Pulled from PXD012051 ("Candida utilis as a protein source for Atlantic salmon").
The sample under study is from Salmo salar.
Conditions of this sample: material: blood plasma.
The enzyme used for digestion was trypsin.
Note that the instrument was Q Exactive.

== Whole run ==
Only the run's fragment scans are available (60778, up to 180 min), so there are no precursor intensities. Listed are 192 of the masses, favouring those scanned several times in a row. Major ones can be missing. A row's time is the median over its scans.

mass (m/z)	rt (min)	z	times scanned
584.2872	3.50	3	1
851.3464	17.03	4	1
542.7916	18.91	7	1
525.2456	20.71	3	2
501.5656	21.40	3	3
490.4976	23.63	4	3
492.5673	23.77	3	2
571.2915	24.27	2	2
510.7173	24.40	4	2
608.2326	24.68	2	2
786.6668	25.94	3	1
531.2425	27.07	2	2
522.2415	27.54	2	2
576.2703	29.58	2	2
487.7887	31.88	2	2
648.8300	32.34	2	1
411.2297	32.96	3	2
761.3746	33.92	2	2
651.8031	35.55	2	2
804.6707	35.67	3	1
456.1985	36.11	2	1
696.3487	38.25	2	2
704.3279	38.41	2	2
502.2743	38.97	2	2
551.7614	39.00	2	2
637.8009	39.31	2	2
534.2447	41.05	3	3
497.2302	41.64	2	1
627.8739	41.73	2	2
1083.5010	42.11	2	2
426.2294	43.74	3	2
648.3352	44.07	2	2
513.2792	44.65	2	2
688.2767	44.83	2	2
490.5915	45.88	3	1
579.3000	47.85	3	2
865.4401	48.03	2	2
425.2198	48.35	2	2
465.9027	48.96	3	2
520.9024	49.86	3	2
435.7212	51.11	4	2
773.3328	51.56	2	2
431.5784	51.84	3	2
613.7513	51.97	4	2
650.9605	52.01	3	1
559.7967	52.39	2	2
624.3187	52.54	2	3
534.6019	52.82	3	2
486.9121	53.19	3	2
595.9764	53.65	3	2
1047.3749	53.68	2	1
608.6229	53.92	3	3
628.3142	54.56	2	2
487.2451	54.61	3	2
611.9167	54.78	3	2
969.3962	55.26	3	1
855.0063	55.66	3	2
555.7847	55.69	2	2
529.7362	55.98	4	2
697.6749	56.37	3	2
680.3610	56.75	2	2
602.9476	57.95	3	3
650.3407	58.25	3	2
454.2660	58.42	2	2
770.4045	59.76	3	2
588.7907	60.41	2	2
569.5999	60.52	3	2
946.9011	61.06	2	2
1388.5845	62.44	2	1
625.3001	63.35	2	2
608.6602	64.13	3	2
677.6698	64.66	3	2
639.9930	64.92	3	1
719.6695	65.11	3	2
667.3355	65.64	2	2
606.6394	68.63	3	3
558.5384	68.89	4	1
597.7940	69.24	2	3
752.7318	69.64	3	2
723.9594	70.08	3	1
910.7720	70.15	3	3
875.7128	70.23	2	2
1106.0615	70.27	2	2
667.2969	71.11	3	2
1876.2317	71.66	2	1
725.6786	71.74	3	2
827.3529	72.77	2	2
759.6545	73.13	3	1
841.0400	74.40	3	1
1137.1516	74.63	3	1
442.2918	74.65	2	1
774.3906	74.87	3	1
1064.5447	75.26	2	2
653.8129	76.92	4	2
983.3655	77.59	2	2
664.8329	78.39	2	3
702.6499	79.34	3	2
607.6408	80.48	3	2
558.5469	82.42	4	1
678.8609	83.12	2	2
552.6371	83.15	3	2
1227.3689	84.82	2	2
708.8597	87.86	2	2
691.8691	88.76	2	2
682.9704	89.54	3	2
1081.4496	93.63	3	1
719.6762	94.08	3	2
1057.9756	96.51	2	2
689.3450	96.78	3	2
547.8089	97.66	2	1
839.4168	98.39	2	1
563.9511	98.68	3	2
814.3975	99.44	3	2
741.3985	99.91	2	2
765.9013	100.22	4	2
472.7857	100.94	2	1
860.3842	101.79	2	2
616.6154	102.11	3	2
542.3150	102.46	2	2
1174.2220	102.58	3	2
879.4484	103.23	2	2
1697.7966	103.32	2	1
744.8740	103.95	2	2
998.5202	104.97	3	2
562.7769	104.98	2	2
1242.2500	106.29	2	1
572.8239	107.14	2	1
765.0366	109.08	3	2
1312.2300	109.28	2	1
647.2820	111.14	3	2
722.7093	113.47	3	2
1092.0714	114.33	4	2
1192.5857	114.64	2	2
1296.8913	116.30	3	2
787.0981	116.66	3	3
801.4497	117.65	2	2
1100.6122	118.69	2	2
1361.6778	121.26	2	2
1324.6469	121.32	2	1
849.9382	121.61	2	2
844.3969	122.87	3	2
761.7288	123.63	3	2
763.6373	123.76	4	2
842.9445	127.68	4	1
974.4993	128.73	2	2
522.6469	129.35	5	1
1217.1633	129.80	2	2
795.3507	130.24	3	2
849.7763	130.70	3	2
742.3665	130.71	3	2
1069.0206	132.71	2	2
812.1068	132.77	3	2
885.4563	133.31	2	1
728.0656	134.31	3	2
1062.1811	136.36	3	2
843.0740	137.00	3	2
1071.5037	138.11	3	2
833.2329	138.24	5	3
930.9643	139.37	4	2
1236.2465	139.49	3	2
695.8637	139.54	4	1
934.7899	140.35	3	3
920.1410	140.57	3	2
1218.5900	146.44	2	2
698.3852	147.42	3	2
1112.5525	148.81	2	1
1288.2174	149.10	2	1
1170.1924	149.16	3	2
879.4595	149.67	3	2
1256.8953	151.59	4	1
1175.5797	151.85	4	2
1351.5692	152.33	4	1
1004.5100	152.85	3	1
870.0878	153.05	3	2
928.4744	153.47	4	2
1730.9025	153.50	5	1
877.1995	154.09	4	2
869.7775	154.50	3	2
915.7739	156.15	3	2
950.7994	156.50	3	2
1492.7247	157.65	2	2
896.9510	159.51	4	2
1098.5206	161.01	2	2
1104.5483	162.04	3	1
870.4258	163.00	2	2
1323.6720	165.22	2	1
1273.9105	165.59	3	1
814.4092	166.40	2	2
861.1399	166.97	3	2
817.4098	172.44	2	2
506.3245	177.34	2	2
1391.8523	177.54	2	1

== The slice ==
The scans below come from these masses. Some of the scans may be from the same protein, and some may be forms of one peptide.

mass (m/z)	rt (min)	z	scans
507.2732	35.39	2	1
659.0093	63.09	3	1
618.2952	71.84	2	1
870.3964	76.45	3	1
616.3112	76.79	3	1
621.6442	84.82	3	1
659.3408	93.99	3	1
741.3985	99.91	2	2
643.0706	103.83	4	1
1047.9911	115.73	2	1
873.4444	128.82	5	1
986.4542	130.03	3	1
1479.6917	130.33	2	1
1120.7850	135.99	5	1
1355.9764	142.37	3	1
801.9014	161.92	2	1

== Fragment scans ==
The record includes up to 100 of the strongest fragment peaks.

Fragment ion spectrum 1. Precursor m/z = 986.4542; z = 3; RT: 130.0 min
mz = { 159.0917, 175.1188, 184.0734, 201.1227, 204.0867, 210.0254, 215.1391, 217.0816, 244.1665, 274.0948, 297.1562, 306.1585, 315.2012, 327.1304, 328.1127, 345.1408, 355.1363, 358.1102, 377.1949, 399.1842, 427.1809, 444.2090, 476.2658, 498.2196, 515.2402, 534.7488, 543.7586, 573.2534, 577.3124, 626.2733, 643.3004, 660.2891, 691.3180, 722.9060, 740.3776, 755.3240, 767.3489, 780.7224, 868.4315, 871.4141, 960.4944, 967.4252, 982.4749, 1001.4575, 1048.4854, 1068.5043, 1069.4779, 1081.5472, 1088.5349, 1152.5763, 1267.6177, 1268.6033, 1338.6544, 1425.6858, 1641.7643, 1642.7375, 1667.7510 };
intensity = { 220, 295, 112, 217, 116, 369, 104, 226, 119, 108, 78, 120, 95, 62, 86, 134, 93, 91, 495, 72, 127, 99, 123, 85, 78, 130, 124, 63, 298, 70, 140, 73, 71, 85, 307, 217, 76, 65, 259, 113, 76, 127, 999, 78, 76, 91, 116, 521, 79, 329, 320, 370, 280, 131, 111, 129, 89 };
Plausible peptides: {"QSEVAQEVNTMVSESADAVNQYTVAMR": "99%"}
From: Apolipoprotein A-IV (APOA4, B5XCQ3)
Fragment matches: 175.1188 y1 +R; 306.1585 y2 +M; 377.1949 y3 +A; 476.2658 y4 +V; 577.3124 y5 +T; 740.3776 y6 +Y; 868.4315 y7 +Q; 982.4749 y8 +N; 1081.5472 y9 +V; 1152.5763 y10 +A; 1267.6177 y11 +D; 1338.6544 y12 +A; 1425.6858 y13 +S; 1641.7643 y15 +SE; 345.1408 b3 +QSE; 444.2090 b4 +V; 515.2402 b5 +A; 643.3004 b6 +Q; 871.4141 b8 +EV; 327.1304 b3-H2O; 328.1127 b3-NH3; 427.1809 b4-NH3; 498.2196 b5-NH3; 626.2733 b6-NH3; 755.3240 b7-NH3; 1068.5043 b10-H2O; 1069.4779 b10-NH3; 201.1227 TV internal; 217.0816 SE internal

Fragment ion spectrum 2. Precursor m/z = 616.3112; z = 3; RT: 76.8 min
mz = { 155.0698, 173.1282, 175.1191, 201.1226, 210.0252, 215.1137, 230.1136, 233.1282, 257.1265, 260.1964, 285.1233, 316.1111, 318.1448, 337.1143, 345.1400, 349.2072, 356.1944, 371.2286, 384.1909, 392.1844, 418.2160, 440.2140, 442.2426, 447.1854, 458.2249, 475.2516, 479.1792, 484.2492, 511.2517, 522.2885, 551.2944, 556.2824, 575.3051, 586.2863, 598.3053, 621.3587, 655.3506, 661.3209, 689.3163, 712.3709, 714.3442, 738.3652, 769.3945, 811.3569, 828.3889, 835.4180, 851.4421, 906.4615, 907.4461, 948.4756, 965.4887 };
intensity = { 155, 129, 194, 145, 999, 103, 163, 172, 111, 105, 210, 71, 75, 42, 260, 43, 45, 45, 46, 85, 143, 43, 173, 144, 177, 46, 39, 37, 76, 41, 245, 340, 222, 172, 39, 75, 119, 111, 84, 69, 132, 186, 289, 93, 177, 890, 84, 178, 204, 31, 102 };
Plausible peptides: {"TQDLQQNLAPYGEELK": "99%"}
From: Apolipoprotein A-IV (APOA4, B5XCQ3)
Fragment matches: 260.1964 y2 +LK; 575.3051 y5 +GEE; 738.3652 y6 +Y; 835.4180 y7 +P; 418.2160 y7++; 906.4615 y8 +A; 230.1136 b2 +TQ; 345.1400 b3 +D; 458.2249 b4 +L; 586.2863 b5 +Q; 714.3442 b6 +Q; 828.3889 b7 +N; 371.2286 y3-H2O; 440.2140 b4-H2O; 811.3569 b7-NH3; 318.1448 PYG internal; 356.1944 QNL internal; 447.1854 PYGE internal; 479.1792 YGEE internal; 484.2492 LQQN internal; 689.3163 PYGEEL internal

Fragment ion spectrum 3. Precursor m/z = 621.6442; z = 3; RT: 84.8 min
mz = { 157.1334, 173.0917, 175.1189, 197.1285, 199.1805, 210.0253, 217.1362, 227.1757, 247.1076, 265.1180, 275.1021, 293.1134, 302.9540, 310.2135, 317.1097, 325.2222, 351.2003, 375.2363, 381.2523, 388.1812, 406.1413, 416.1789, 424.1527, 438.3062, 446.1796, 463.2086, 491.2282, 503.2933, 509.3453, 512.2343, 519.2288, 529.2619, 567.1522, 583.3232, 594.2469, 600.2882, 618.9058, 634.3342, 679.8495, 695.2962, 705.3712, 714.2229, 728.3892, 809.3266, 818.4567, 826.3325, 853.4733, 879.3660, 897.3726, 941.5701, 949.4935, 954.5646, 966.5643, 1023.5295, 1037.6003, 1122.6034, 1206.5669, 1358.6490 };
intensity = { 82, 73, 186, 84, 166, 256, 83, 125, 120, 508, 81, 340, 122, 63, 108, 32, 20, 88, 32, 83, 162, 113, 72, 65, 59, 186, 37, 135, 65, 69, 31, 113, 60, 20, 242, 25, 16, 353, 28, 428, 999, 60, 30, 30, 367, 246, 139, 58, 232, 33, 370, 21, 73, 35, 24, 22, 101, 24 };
Plausible peptides: {"SDNVLKPVIAMTMC[+57.0215]QR": "99%"}
From: Pentraxin family member (CRP, B5X672)
Fragment matches: 175.1189 y1 +R; 463.2086 y3 +C[+57.0215]Q; 594.2469 y4 +M; 695.2962 y5 +T; 826.3325 y6 +M; 897.3726 y7 +A; 1206.5669 y10 +PVI; 317.1097 b3 +SDN; 416.1789 b4 +V; 529.2619 b5 +L; 853.4733 b8 +KPV; 966.5643 b9 +I; 1037.6003 b10 +A; 446.1796 y3-NH3; 879.3660 y7-H2O; 512.2343 b5-NH3; 388.1812 a4; 310.2135 PVI internal; 325.2222 KPV internal; 381.2523 PVIA internal; 438.3062 VLKP internal

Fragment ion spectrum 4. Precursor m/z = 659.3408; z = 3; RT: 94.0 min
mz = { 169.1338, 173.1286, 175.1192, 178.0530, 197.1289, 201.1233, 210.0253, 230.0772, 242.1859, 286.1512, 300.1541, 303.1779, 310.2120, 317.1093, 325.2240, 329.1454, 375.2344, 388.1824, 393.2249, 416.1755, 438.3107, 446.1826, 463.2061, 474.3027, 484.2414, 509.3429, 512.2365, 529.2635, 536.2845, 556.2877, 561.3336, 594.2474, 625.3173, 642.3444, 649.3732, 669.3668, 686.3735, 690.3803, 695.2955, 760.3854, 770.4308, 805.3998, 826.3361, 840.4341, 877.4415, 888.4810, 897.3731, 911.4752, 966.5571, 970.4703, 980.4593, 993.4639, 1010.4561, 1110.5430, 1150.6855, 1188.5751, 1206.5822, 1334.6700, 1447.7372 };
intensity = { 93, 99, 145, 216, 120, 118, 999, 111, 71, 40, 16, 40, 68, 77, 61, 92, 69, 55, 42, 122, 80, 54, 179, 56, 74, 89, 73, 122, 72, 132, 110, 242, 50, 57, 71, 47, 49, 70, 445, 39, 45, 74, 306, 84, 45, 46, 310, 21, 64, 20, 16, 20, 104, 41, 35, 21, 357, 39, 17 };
Compared with scan 3, this peptide measures about 113.09 Da heavier. Shared peaks include scan 3's y1, y3, y4, y5, y6, y7 and y10. Shifted by that mass: that scan's b4 to 529.2635 (b5 here), b5 to 642.3444 (b6 here), b8 to 966.5571 (b9 here), b10 to 1150.6855 (b11 here).
Plausible peptides: {"LSDNVLKPVIAMTMC[+57.0215]QR": "99%"}
From: Pentraxin family member (CRP, B5X672)
Fragment matches: 175.1192 y1 +R; 303.1779 y2 +Q; 463.2061 y3 +C[+57.0215]; 594.2474 y4 +M; 695.2955 y5 +T; 826.3361 y6 +M; 897.3731 y7 +A; 1010.4561 y8 +I; 1206.5822 y10 +PV; 1334.6700 y11 +K; 1447.7372 y12 +L; 201.1233 b2 +LS; 529.2635 b5 +DNV; 642.3444 b6 +L; 770.4308 b7 +K; 966.5571 b9 +PV; 1150.6855 b11 +IA; 286.1512 y2-NH3; 446.1826 y3-NH3; 1188.5751 y10-H2O; 512.2365 b5-NH3; 625.3173 b6-NH3; 173.1286 a2; 169.1338 PV-CO internal; 197.1289 PV internal; 230.0772 DN internal; 242.1859 LK internal; 310.2120 PVI internal; 317.1093 SDN internal; 325.2240 KPV internal; 329.1454 DNV internal; 416.1755 SDNV internal

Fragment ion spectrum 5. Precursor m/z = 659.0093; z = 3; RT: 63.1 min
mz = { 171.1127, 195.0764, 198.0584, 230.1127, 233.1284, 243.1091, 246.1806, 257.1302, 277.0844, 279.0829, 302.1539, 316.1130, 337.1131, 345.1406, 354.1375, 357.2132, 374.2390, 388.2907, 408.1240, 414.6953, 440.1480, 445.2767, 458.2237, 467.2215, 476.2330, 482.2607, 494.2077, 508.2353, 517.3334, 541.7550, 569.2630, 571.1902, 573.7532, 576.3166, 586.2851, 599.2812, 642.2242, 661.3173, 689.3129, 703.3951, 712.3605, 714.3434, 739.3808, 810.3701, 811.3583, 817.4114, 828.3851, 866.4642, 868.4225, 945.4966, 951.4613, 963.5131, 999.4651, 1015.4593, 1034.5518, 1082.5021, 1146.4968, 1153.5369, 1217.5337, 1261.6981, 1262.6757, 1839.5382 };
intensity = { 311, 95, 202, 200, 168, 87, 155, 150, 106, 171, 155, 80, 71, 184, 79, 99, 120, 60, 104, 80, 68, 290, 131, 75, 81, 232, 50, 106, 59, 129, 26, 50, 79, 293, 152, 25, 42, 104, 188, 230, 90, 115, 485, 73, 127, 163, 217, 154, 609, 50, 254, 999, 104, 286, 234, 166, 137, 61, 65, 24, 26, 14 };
Against scan 2, the neutral mass is about 128.09 Da heavier. Recurring here: scan 2's b2, b3, b4, b5, b6 and b7. Moved by the same mass, divided by the ion's charge: scan 2's y2 to 388.2907 (y3 here), y5 to 703.3951 (y6 here), y6 to 866.4642 (y7 here), y7 to 963.5131 (y8 here), y7++ to 482.2607 (y8++ here).
Plausible peptides: {"TQDLQQNLAPYGEELKK": "99%"}
From: Apolipoprotein A-IV (APOA4, B5XCQ3)
Fragment matches: 388.2907 y3 +LKK; 517.3334 y4 +E; 703.3951 y6 +GE; 866.4642 y7 +Y; 963.5131 y8 +P; 482.2607 y8++; 1034.5518 y9 +A; 230.1127 b2 +TQ; 345.1406 b3 +D; 458.2237 b4 +L; 586.2851 b5 +Q; 714.3434 b6 +Q; 828.3851 b7 +N; 945.4966 y8-H2O; 569.2630 b5-NH3; 810.3701 b7-H2O; 811.3583 b7-NH3; 316.1130 GEE internal; 689.3129 PYGEEL internal
Probably mixed in: VAMM[+15.9949]EYMAQVK (2+), giving 171.1127 b2; 246.1806 y2; 302.1539 b3; 374.2390 y3; 445.2767 y4; 576.3166 y5; 739.3808 y6; 868.4225 y7; 1015.4593 y8; 1146.4968 y9; 1217.5337 y10

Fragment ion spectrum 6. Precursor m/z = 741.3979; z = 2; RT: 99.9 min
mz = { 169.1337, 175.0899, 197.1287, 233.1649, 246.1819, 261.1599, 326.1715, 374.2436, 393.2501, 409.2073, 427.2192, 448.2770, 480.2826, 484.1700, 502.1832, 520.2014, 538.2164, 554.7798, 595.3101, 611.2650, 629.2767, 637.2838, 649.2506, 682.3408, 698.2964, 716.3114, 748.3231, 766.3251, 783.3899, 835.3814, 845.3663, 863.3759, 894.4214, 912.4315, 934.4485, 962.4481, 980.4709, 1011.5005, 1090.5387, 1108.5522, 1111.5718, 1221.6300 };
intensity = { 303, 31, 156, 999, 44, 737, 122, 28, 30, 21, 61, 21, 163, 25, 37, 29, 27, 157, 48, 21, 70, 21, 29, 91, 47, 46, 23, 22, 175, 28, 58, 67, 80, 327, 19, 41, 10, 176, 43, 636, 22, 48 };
Plausible peptides: {"FIIPVETSDSFVK": "99%"}
From: Pentraxin family member (CRP, B5X672)
Fragment matches: 246.1819 y2 +VK; 393.2501 y3 +F; 480.2826 y4 +S; 595.3101 y5 +D; 682.3408 y6 +S; 783.3899 y7 +T; 912.4315 y8 +E; 1011.5005 y9 +V; 1108.5522 y10 +P; 554.7798 y10++; 1221.6300 y11 +I; 261.1599 b2 +FI; 374.2436 b3 +I; 894.4214 y8-H2O; 1090.5387 y10-H2O; 233.1649 a2; 169.1337 PV-CO internal; 197.1287 PV internal; 326.1715 PVE internal; 427.2192 PVET internal; 629.2767 PVETSD internal

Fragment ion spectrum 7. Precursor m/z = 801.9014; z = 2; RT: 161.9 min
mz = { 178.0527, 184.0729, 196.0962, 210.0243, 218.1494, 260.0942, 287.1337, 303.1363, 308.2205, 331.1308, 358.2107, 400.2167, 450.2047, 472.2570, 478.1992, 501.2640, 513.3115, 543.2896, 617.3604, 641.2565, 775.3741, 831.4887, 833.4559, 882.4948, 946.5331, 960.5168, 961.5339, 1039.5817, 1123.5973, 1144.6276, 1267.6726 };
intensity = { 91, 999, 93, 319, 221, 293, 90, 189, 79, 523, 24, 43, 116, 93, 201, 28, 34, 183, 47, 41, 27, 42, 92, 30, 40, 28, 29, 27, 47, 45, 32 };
Plausible peptides: {"GASDFLGLMMAAAFAK as its M+2 isotope": "30%"}
From: Solute carrier family 25 member 33 (LOC106566379, A0A1S3LFU0), if the peptide is right
Fragment matches: 218.1494 y2 +AK; 1123.5973 y11; 331.1308 b4; 478.1992 b5 +F

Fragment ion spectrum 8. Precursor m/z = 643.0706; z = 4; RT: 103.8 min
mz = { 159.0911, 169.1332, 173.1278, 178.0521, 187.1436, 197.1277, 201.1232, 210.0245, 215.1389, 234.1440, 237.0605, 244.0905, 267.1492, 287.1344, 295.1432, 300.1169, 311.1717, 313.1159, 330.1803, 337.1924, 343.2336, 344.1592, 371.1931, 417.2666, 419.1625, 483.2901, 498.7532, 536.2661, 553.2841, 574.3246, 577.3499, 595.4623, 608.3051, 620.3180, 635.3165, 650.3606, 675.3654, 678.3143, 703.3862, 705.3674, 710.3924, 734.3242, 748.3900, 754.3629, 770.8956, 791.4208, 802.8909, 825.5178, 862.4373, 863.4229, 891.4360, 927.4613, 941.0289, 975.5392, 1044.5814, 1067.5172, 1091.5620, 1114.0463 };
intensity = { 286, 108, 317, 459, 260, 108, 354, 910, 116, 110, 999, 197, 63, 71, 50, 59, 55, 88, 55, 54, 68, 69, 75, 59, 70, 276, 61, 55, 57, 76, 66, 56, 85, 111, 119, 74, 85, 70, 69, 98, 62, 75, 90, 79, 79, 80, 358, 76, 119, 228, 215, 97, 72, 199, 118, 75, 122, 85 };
Plausible peptides: {"DQSLFSLATPSDSKDINLC[+57.0215]LQSK as its M+2 isotope": "85%"}
From: Pentraxin family member (CRP, B5X672)
Fragment matches: 234.1440 y2 +SK; 635.3165 y5 +C[+57.0215]LQ; 748.3900 y6 +L; 975.5392 y8 +IN; 754.3629 y13++; 802.8909 y14++ +P; 244.0905 b2 +DQ; 678.3143 b6; 862.4373 b8 +LA; 313.1159 b3-H2O

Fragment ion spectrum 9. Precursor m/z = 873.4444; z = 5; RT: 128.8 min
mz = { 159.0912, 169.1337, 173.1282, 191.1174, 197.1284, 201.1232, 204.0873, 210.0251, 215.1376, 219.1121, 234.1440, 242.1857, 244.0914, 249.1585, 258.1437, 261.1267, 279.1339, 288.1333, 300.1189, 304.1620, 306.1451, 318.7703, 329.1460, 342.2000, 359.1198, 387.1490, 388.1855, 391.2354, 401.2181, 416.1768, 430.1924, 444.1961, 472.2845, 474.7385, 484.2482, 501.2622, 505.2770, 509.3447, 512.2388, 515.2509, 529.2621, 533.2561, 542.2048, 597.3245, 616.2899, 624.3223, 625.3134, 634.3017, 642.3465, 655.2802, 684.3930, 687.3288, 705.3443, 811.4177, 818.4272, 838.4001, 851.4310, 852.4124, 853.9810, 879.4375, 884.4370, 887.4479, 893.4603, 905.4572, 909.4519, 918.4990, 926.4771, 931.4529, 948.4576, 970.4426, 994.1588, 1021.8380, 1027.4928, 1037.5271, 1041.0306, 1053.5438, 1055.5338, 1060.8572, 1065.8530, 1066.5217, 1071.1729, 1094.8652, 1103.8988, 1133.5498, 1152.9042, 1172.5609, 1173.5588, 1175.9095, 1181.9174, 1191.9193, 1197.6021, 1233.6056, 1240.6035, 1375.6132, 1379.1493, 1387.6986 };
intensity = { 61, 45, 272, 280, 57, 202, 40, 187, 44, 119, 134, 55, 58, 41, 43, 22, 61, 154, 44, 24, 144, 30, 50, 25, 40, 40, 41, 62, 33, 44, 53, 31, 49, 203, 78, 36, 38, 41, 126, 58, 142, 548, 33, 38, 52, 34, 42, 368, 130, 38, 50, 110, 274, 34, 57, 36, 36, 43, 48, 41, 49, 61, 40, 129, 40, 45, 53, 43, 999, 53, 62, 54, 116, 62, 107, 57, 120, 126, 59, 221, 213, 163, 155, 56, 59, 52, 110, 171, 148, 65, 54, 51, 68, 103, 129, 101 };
Plausible peptides: {"LSDNVLKPVIAMTMC[+57.0215]QRFFTEVQRDQSLFSLATPSDSK as its M+3 isotope": "85%"}
From: Pentraxin family member (CRP, B5X672)
Fragment matches: 234.1440 y2 +SK; 533.2561 y5 +PSD; 634.3017 y6 +T; 705.3443 y7 +A; 818.4272 y8 +L; 905.4572 y9 +S; 1197.6021 y31+++; 201.1232 b2 +LS; 430.1924 b4 +DN; 529.2621 b5 +V; 642.3465 b6 +L; 994.1588 b25+++; 1065.8530 b27+++ +QS; 515.2509 y5-H2O; 616.2899 y6-H2O; 687.3288 y7-H2O; 887.4479 y9-H2O; 931.4529 y17-NH3++; 512.2388 b5-NH3; 625.3134 b6-NH3; 173.1282 a2; 300.1189 PSD internal; 329.1460 DNV internal; 387.1490 PSDS internal; 416.1768 SDNV internal

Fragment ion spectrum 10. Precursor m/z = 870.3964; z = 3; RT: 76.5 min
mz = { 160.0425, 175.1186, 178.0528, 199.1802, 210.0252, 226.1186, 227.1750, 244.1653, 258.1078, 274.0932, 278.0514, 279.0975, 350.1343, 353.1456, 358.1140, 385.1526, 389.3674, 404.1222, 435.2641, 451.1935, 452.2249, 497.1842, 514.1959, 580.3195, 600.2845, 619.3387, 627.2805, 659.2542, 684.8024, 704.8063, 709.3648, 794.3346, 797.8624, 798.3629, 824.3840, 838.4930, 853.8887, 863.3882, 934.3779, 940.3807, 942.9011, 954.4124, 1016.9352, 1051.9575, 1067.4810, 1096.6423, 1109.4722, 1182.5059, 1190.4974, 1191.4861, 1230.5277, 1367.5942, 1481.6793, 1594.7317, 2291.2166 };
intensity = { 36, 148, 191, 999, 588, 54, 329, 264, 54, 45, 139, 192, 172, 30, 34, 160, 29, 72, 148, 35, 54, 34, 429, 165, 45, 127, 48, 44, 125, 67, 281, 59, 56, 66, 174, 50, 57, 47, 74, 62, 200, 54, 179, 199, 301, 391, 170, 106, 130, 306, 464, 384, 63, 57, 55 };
Plausible peptides: unknown

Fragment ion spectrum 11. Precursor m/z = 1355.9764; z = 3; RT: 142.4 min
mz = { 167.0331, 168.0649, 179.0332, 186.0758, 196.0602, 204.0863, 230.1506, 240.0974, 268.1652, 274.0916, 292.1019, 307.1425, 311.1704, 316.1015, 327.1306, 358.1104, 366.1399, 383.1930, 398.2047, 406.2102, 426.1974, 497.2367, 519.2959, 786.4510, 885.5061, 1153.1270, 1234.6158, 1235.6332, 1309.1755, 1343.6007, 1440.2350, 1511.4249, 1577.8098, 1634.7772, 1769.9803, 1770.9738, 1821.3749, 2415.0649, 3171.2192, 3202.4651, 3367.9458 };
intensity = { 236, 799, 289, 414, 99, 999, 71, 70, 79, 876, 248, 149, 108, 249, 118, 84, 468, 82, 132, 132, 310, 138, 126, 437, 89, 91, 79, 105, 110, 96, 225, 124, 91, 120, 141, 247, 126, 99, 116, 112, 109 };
Plausible peptides: unassigned

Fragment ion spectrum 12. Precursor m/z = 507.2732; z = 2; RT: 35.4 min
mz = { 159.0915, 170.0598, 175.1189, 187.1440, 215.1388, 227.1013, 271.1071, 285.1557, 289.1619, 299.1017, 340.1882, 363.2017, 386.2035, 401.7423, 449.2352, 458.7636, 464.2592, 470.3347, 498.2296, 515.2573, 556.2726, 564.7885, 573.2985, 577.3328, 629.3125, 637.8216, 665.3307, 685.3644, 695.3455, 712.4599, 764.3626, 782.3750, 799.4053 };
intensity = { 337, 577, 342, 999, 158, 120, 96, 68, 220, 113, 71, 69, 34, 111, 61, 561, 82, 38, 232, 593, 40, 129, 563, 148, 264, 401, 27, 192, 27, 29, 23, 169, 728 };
Plausible peptides: {"TINGLPENR": "99%"}
From: Pentraxin family member (CRP, B5X672)
Fragment matches: 175.1189 y1 +R; 289.1619 y2 +N; 515.2573 y4 +PE; 685.3644 y6 +GL; 799.4053 y7 +N; 215.1388 b2 +TI; 386.2035 b4 +NG; 498.2296 y4-NH3; 782.3750 y7-NH3; 187.1440 a2; 227.1013 PE internal; 285.1557 ING internal; 340.1882 LPE internal

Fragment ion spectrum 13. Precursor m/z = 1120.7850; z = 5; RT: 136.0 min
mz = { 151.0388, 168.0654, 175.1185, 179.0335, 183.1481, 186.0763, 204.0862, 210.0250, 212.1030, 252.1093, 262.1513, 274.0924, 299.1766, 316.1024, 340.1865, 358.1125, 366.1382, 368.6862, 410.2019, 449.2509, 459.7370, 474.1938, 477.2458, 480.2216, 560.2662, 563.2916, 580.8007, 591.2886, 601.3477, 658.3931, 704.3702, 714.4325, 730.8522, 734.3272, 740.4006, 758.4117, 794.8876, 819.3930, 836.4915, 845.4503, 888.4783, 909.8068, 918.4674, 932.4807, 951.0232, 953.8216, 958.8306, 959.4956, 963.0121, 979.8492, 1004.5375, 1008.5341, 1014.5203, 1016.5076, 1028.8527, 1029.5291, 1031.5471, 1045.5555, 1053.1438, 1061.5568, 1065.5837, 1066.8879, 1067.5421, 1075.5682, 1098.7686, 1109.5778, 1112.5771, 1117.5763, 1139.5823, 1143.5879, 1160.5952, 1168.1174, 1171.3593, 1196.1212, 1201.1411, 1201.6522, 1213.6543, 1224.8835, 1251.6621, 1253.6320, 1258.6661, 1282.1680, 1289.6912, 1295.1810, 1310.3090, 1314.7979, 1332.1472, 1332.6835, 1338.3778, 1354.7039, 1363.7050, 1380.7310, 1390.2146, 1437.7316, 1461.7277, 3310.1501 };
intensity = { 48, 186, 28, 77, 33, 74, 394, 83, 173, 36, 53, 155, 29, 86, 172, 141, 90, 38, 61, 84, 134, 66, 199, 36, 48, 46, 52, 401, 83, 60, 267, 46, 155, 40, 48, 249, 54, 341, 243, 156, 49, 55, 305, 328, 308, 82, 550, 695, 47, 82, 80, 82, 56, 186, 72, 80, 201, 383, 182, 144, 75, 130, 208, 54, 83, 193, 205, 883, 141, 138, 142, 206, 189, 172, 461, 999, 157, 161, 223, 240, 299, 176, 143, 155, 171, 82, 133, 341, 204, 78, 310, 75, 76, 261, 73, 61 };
Plausible peptides: no peptide assigned

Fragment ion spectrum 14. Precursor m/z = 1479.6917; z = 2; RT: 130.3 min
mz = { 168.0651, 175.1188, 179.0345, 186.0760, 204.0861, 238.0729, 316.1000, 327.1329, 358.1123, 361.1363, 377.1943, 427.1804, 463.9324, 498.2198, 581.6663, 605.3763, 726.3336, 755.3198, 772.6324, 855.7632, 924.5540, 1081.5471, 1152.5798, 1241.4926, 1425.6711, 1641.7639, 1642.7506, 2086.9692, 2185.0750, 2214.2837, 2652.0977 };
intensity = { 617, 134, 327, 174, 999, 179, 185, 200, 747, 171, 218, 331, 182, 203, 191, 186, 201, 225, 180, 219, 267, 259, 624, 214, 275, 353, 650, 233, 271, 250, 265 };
Plausible peptides: {"QSEVAQEVNTMVSESADAVNQYTVAMR as its M+1 isotope": "90%"}
From: Apolipoprotein A-IV (APOA4, B5XCQ3)
Fragment matches: 175.1188 y1 +R; 377.1943 y3 +AM; 1081.5471 y9; 1152.5798 y10 +A; 1425.6711 y13 +SAD; 1641.7639 y15 +SE; 2086.9692 y19; 327.1329 b3-H2O; 427.1804 b4-NH3; 498.2198 b5-NH3; 755.3198 b7-NH3

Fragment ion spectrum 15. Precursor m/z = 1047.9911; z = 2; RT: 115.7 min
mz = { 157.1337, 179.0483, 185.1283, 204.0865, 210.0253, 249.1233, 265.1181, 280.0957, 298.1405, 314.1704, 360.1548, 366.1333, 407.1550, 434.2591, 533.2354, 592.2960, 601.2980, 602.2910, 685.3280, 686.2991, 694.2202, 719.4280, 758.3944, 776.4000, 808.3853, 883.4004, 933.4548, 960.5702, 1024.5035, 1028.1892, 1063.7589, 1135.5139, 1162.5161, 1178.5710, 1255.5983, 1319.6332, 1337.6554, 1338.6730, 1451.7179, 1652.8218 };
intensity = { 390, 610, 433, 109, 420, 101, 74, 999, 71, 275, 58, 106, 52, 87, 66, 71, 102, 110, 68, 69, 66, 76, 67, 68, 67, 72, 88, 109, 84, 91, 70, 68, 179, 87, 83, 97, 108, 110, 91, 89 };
Plausible peptides: {"ALEFTTGGGVFKEISDYTC[+57.0215]": "90%"}
From: Pentraxin family member (CRP, B5X672)
Fragment matches: 179.0483 y1 +C[+57.0215]; 280.0957 y2 +T; 1162.5161 y9; 185.1283 b2 +AL; 314.1704 b3 +E; 933.4548 b10; 1337.6554 b13 +FKE; 1652.8218 b16 +ISD; 157.1337 a2; 249.1233 FT internal; 265.1181 YT internal

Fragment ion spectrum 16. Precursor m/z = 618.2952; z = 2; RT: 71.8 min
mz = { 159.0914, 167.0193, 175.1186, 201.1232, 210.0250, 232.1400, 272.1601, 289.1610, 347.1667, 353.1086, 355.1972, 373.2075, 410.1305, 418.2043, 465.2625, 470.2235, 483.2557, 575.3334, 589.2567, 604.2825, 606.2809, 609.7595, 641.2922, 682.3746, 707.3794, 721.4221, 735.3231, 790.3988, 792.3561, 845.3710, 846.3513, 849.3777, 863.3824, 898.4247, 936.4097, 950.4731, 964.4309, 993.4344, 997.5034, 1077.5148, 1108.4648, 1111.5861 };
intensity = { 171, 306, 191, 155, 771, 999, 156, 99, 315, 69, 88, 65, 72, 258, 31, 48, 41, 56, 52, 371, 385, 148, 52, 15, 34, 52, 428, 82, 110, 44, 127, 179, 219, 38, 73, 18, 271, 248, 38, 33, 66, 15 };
Plausible peptides: {"TGLTQMWAN[+0.9840]GR": "99%"}
From: Pentraxin family member (CRP, B5X672)
Fragment matches: 175.1186 y1 +R; 232.1400 y2 +G; 347.1667 y3 +N[+0.9840]; 418.2043 y4 +A; 604.2825 y5 +W; 735.3231 y6 +M; 863.3824 y7 +Q; 964.4309 y8 +T; 1077.5148 y9 +L; 272.1601 b3 +TGL; 373.2075 b4 +T; 846.3513 y7-NH3; 355.1972 b4-H2O; 483.2557 b5-H2O; 159.0914 Imm-W

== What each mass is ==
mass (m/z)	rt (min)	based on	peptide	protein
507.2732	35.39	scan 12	TINGLPENR	CRP
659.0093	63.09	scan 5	TQDLQQNLAPYGEELKK	APOA4
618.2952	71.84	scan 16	TGLTQMWAN[+0.9840]GR	CRP
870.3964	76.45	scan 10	no label	-
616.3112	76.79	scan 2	TQDLQQNLAPYGEELK	APOA4
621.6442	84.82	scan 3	SDNVLKPVIAMTMC[+57.0215]QR	CRP
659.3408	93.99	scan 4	LSDNVLKPVIAMTMC[+57.0215]QR	CRP
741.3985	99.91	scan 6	FIIPVETSDSFVK	CRP
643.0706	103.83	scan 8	DQSLFSLATPSDSKDINLC[+57.0215]LQSK as its M+2 isotope	CRP
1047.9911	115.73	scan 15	ALEFTTGGGVFKEISDYTC[+57.0215]	CRP
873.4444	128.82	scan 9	LSDNVLKPVIAMTMC[+57.0215]QRFFTEVQRDQSLFSLATPSDSK as its M+3 isotope	CRP
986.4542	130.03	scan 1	QSEVAQEVNTMVSESADAVNQYTVAMR	APOA4
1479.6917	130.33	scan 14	QSEVAQEVNTMVSESADAVNQYTVAMR as its M+1 isotope	APOA4
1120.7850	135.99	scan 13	no label	-
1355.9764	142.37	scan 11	no label	-
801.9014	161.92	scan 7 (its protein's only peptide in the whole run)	GASDFLGLMMAAAFAK as its M+2 isotope (only a guess)	Solute carrier family 25 member 33 (A0A1S3LFU0), if the peptide is right (rests on one peptide)

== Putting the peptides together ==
- Scans 1, 2, 5 and 14: 3 peptides of Apolipoprotein A-IV (APOA4, B5XCQ3). These scans cover residues 56-82 and 215-231 of its 255 residues.
- Scans 3, 4, 6, 8, 9, 12, 15 and 16: 8 peptides of Pentraxin family member (CRP, B5X672). These scans cover residues 33-92, 105-113, 127-137 and 213-231 of its 231 residues.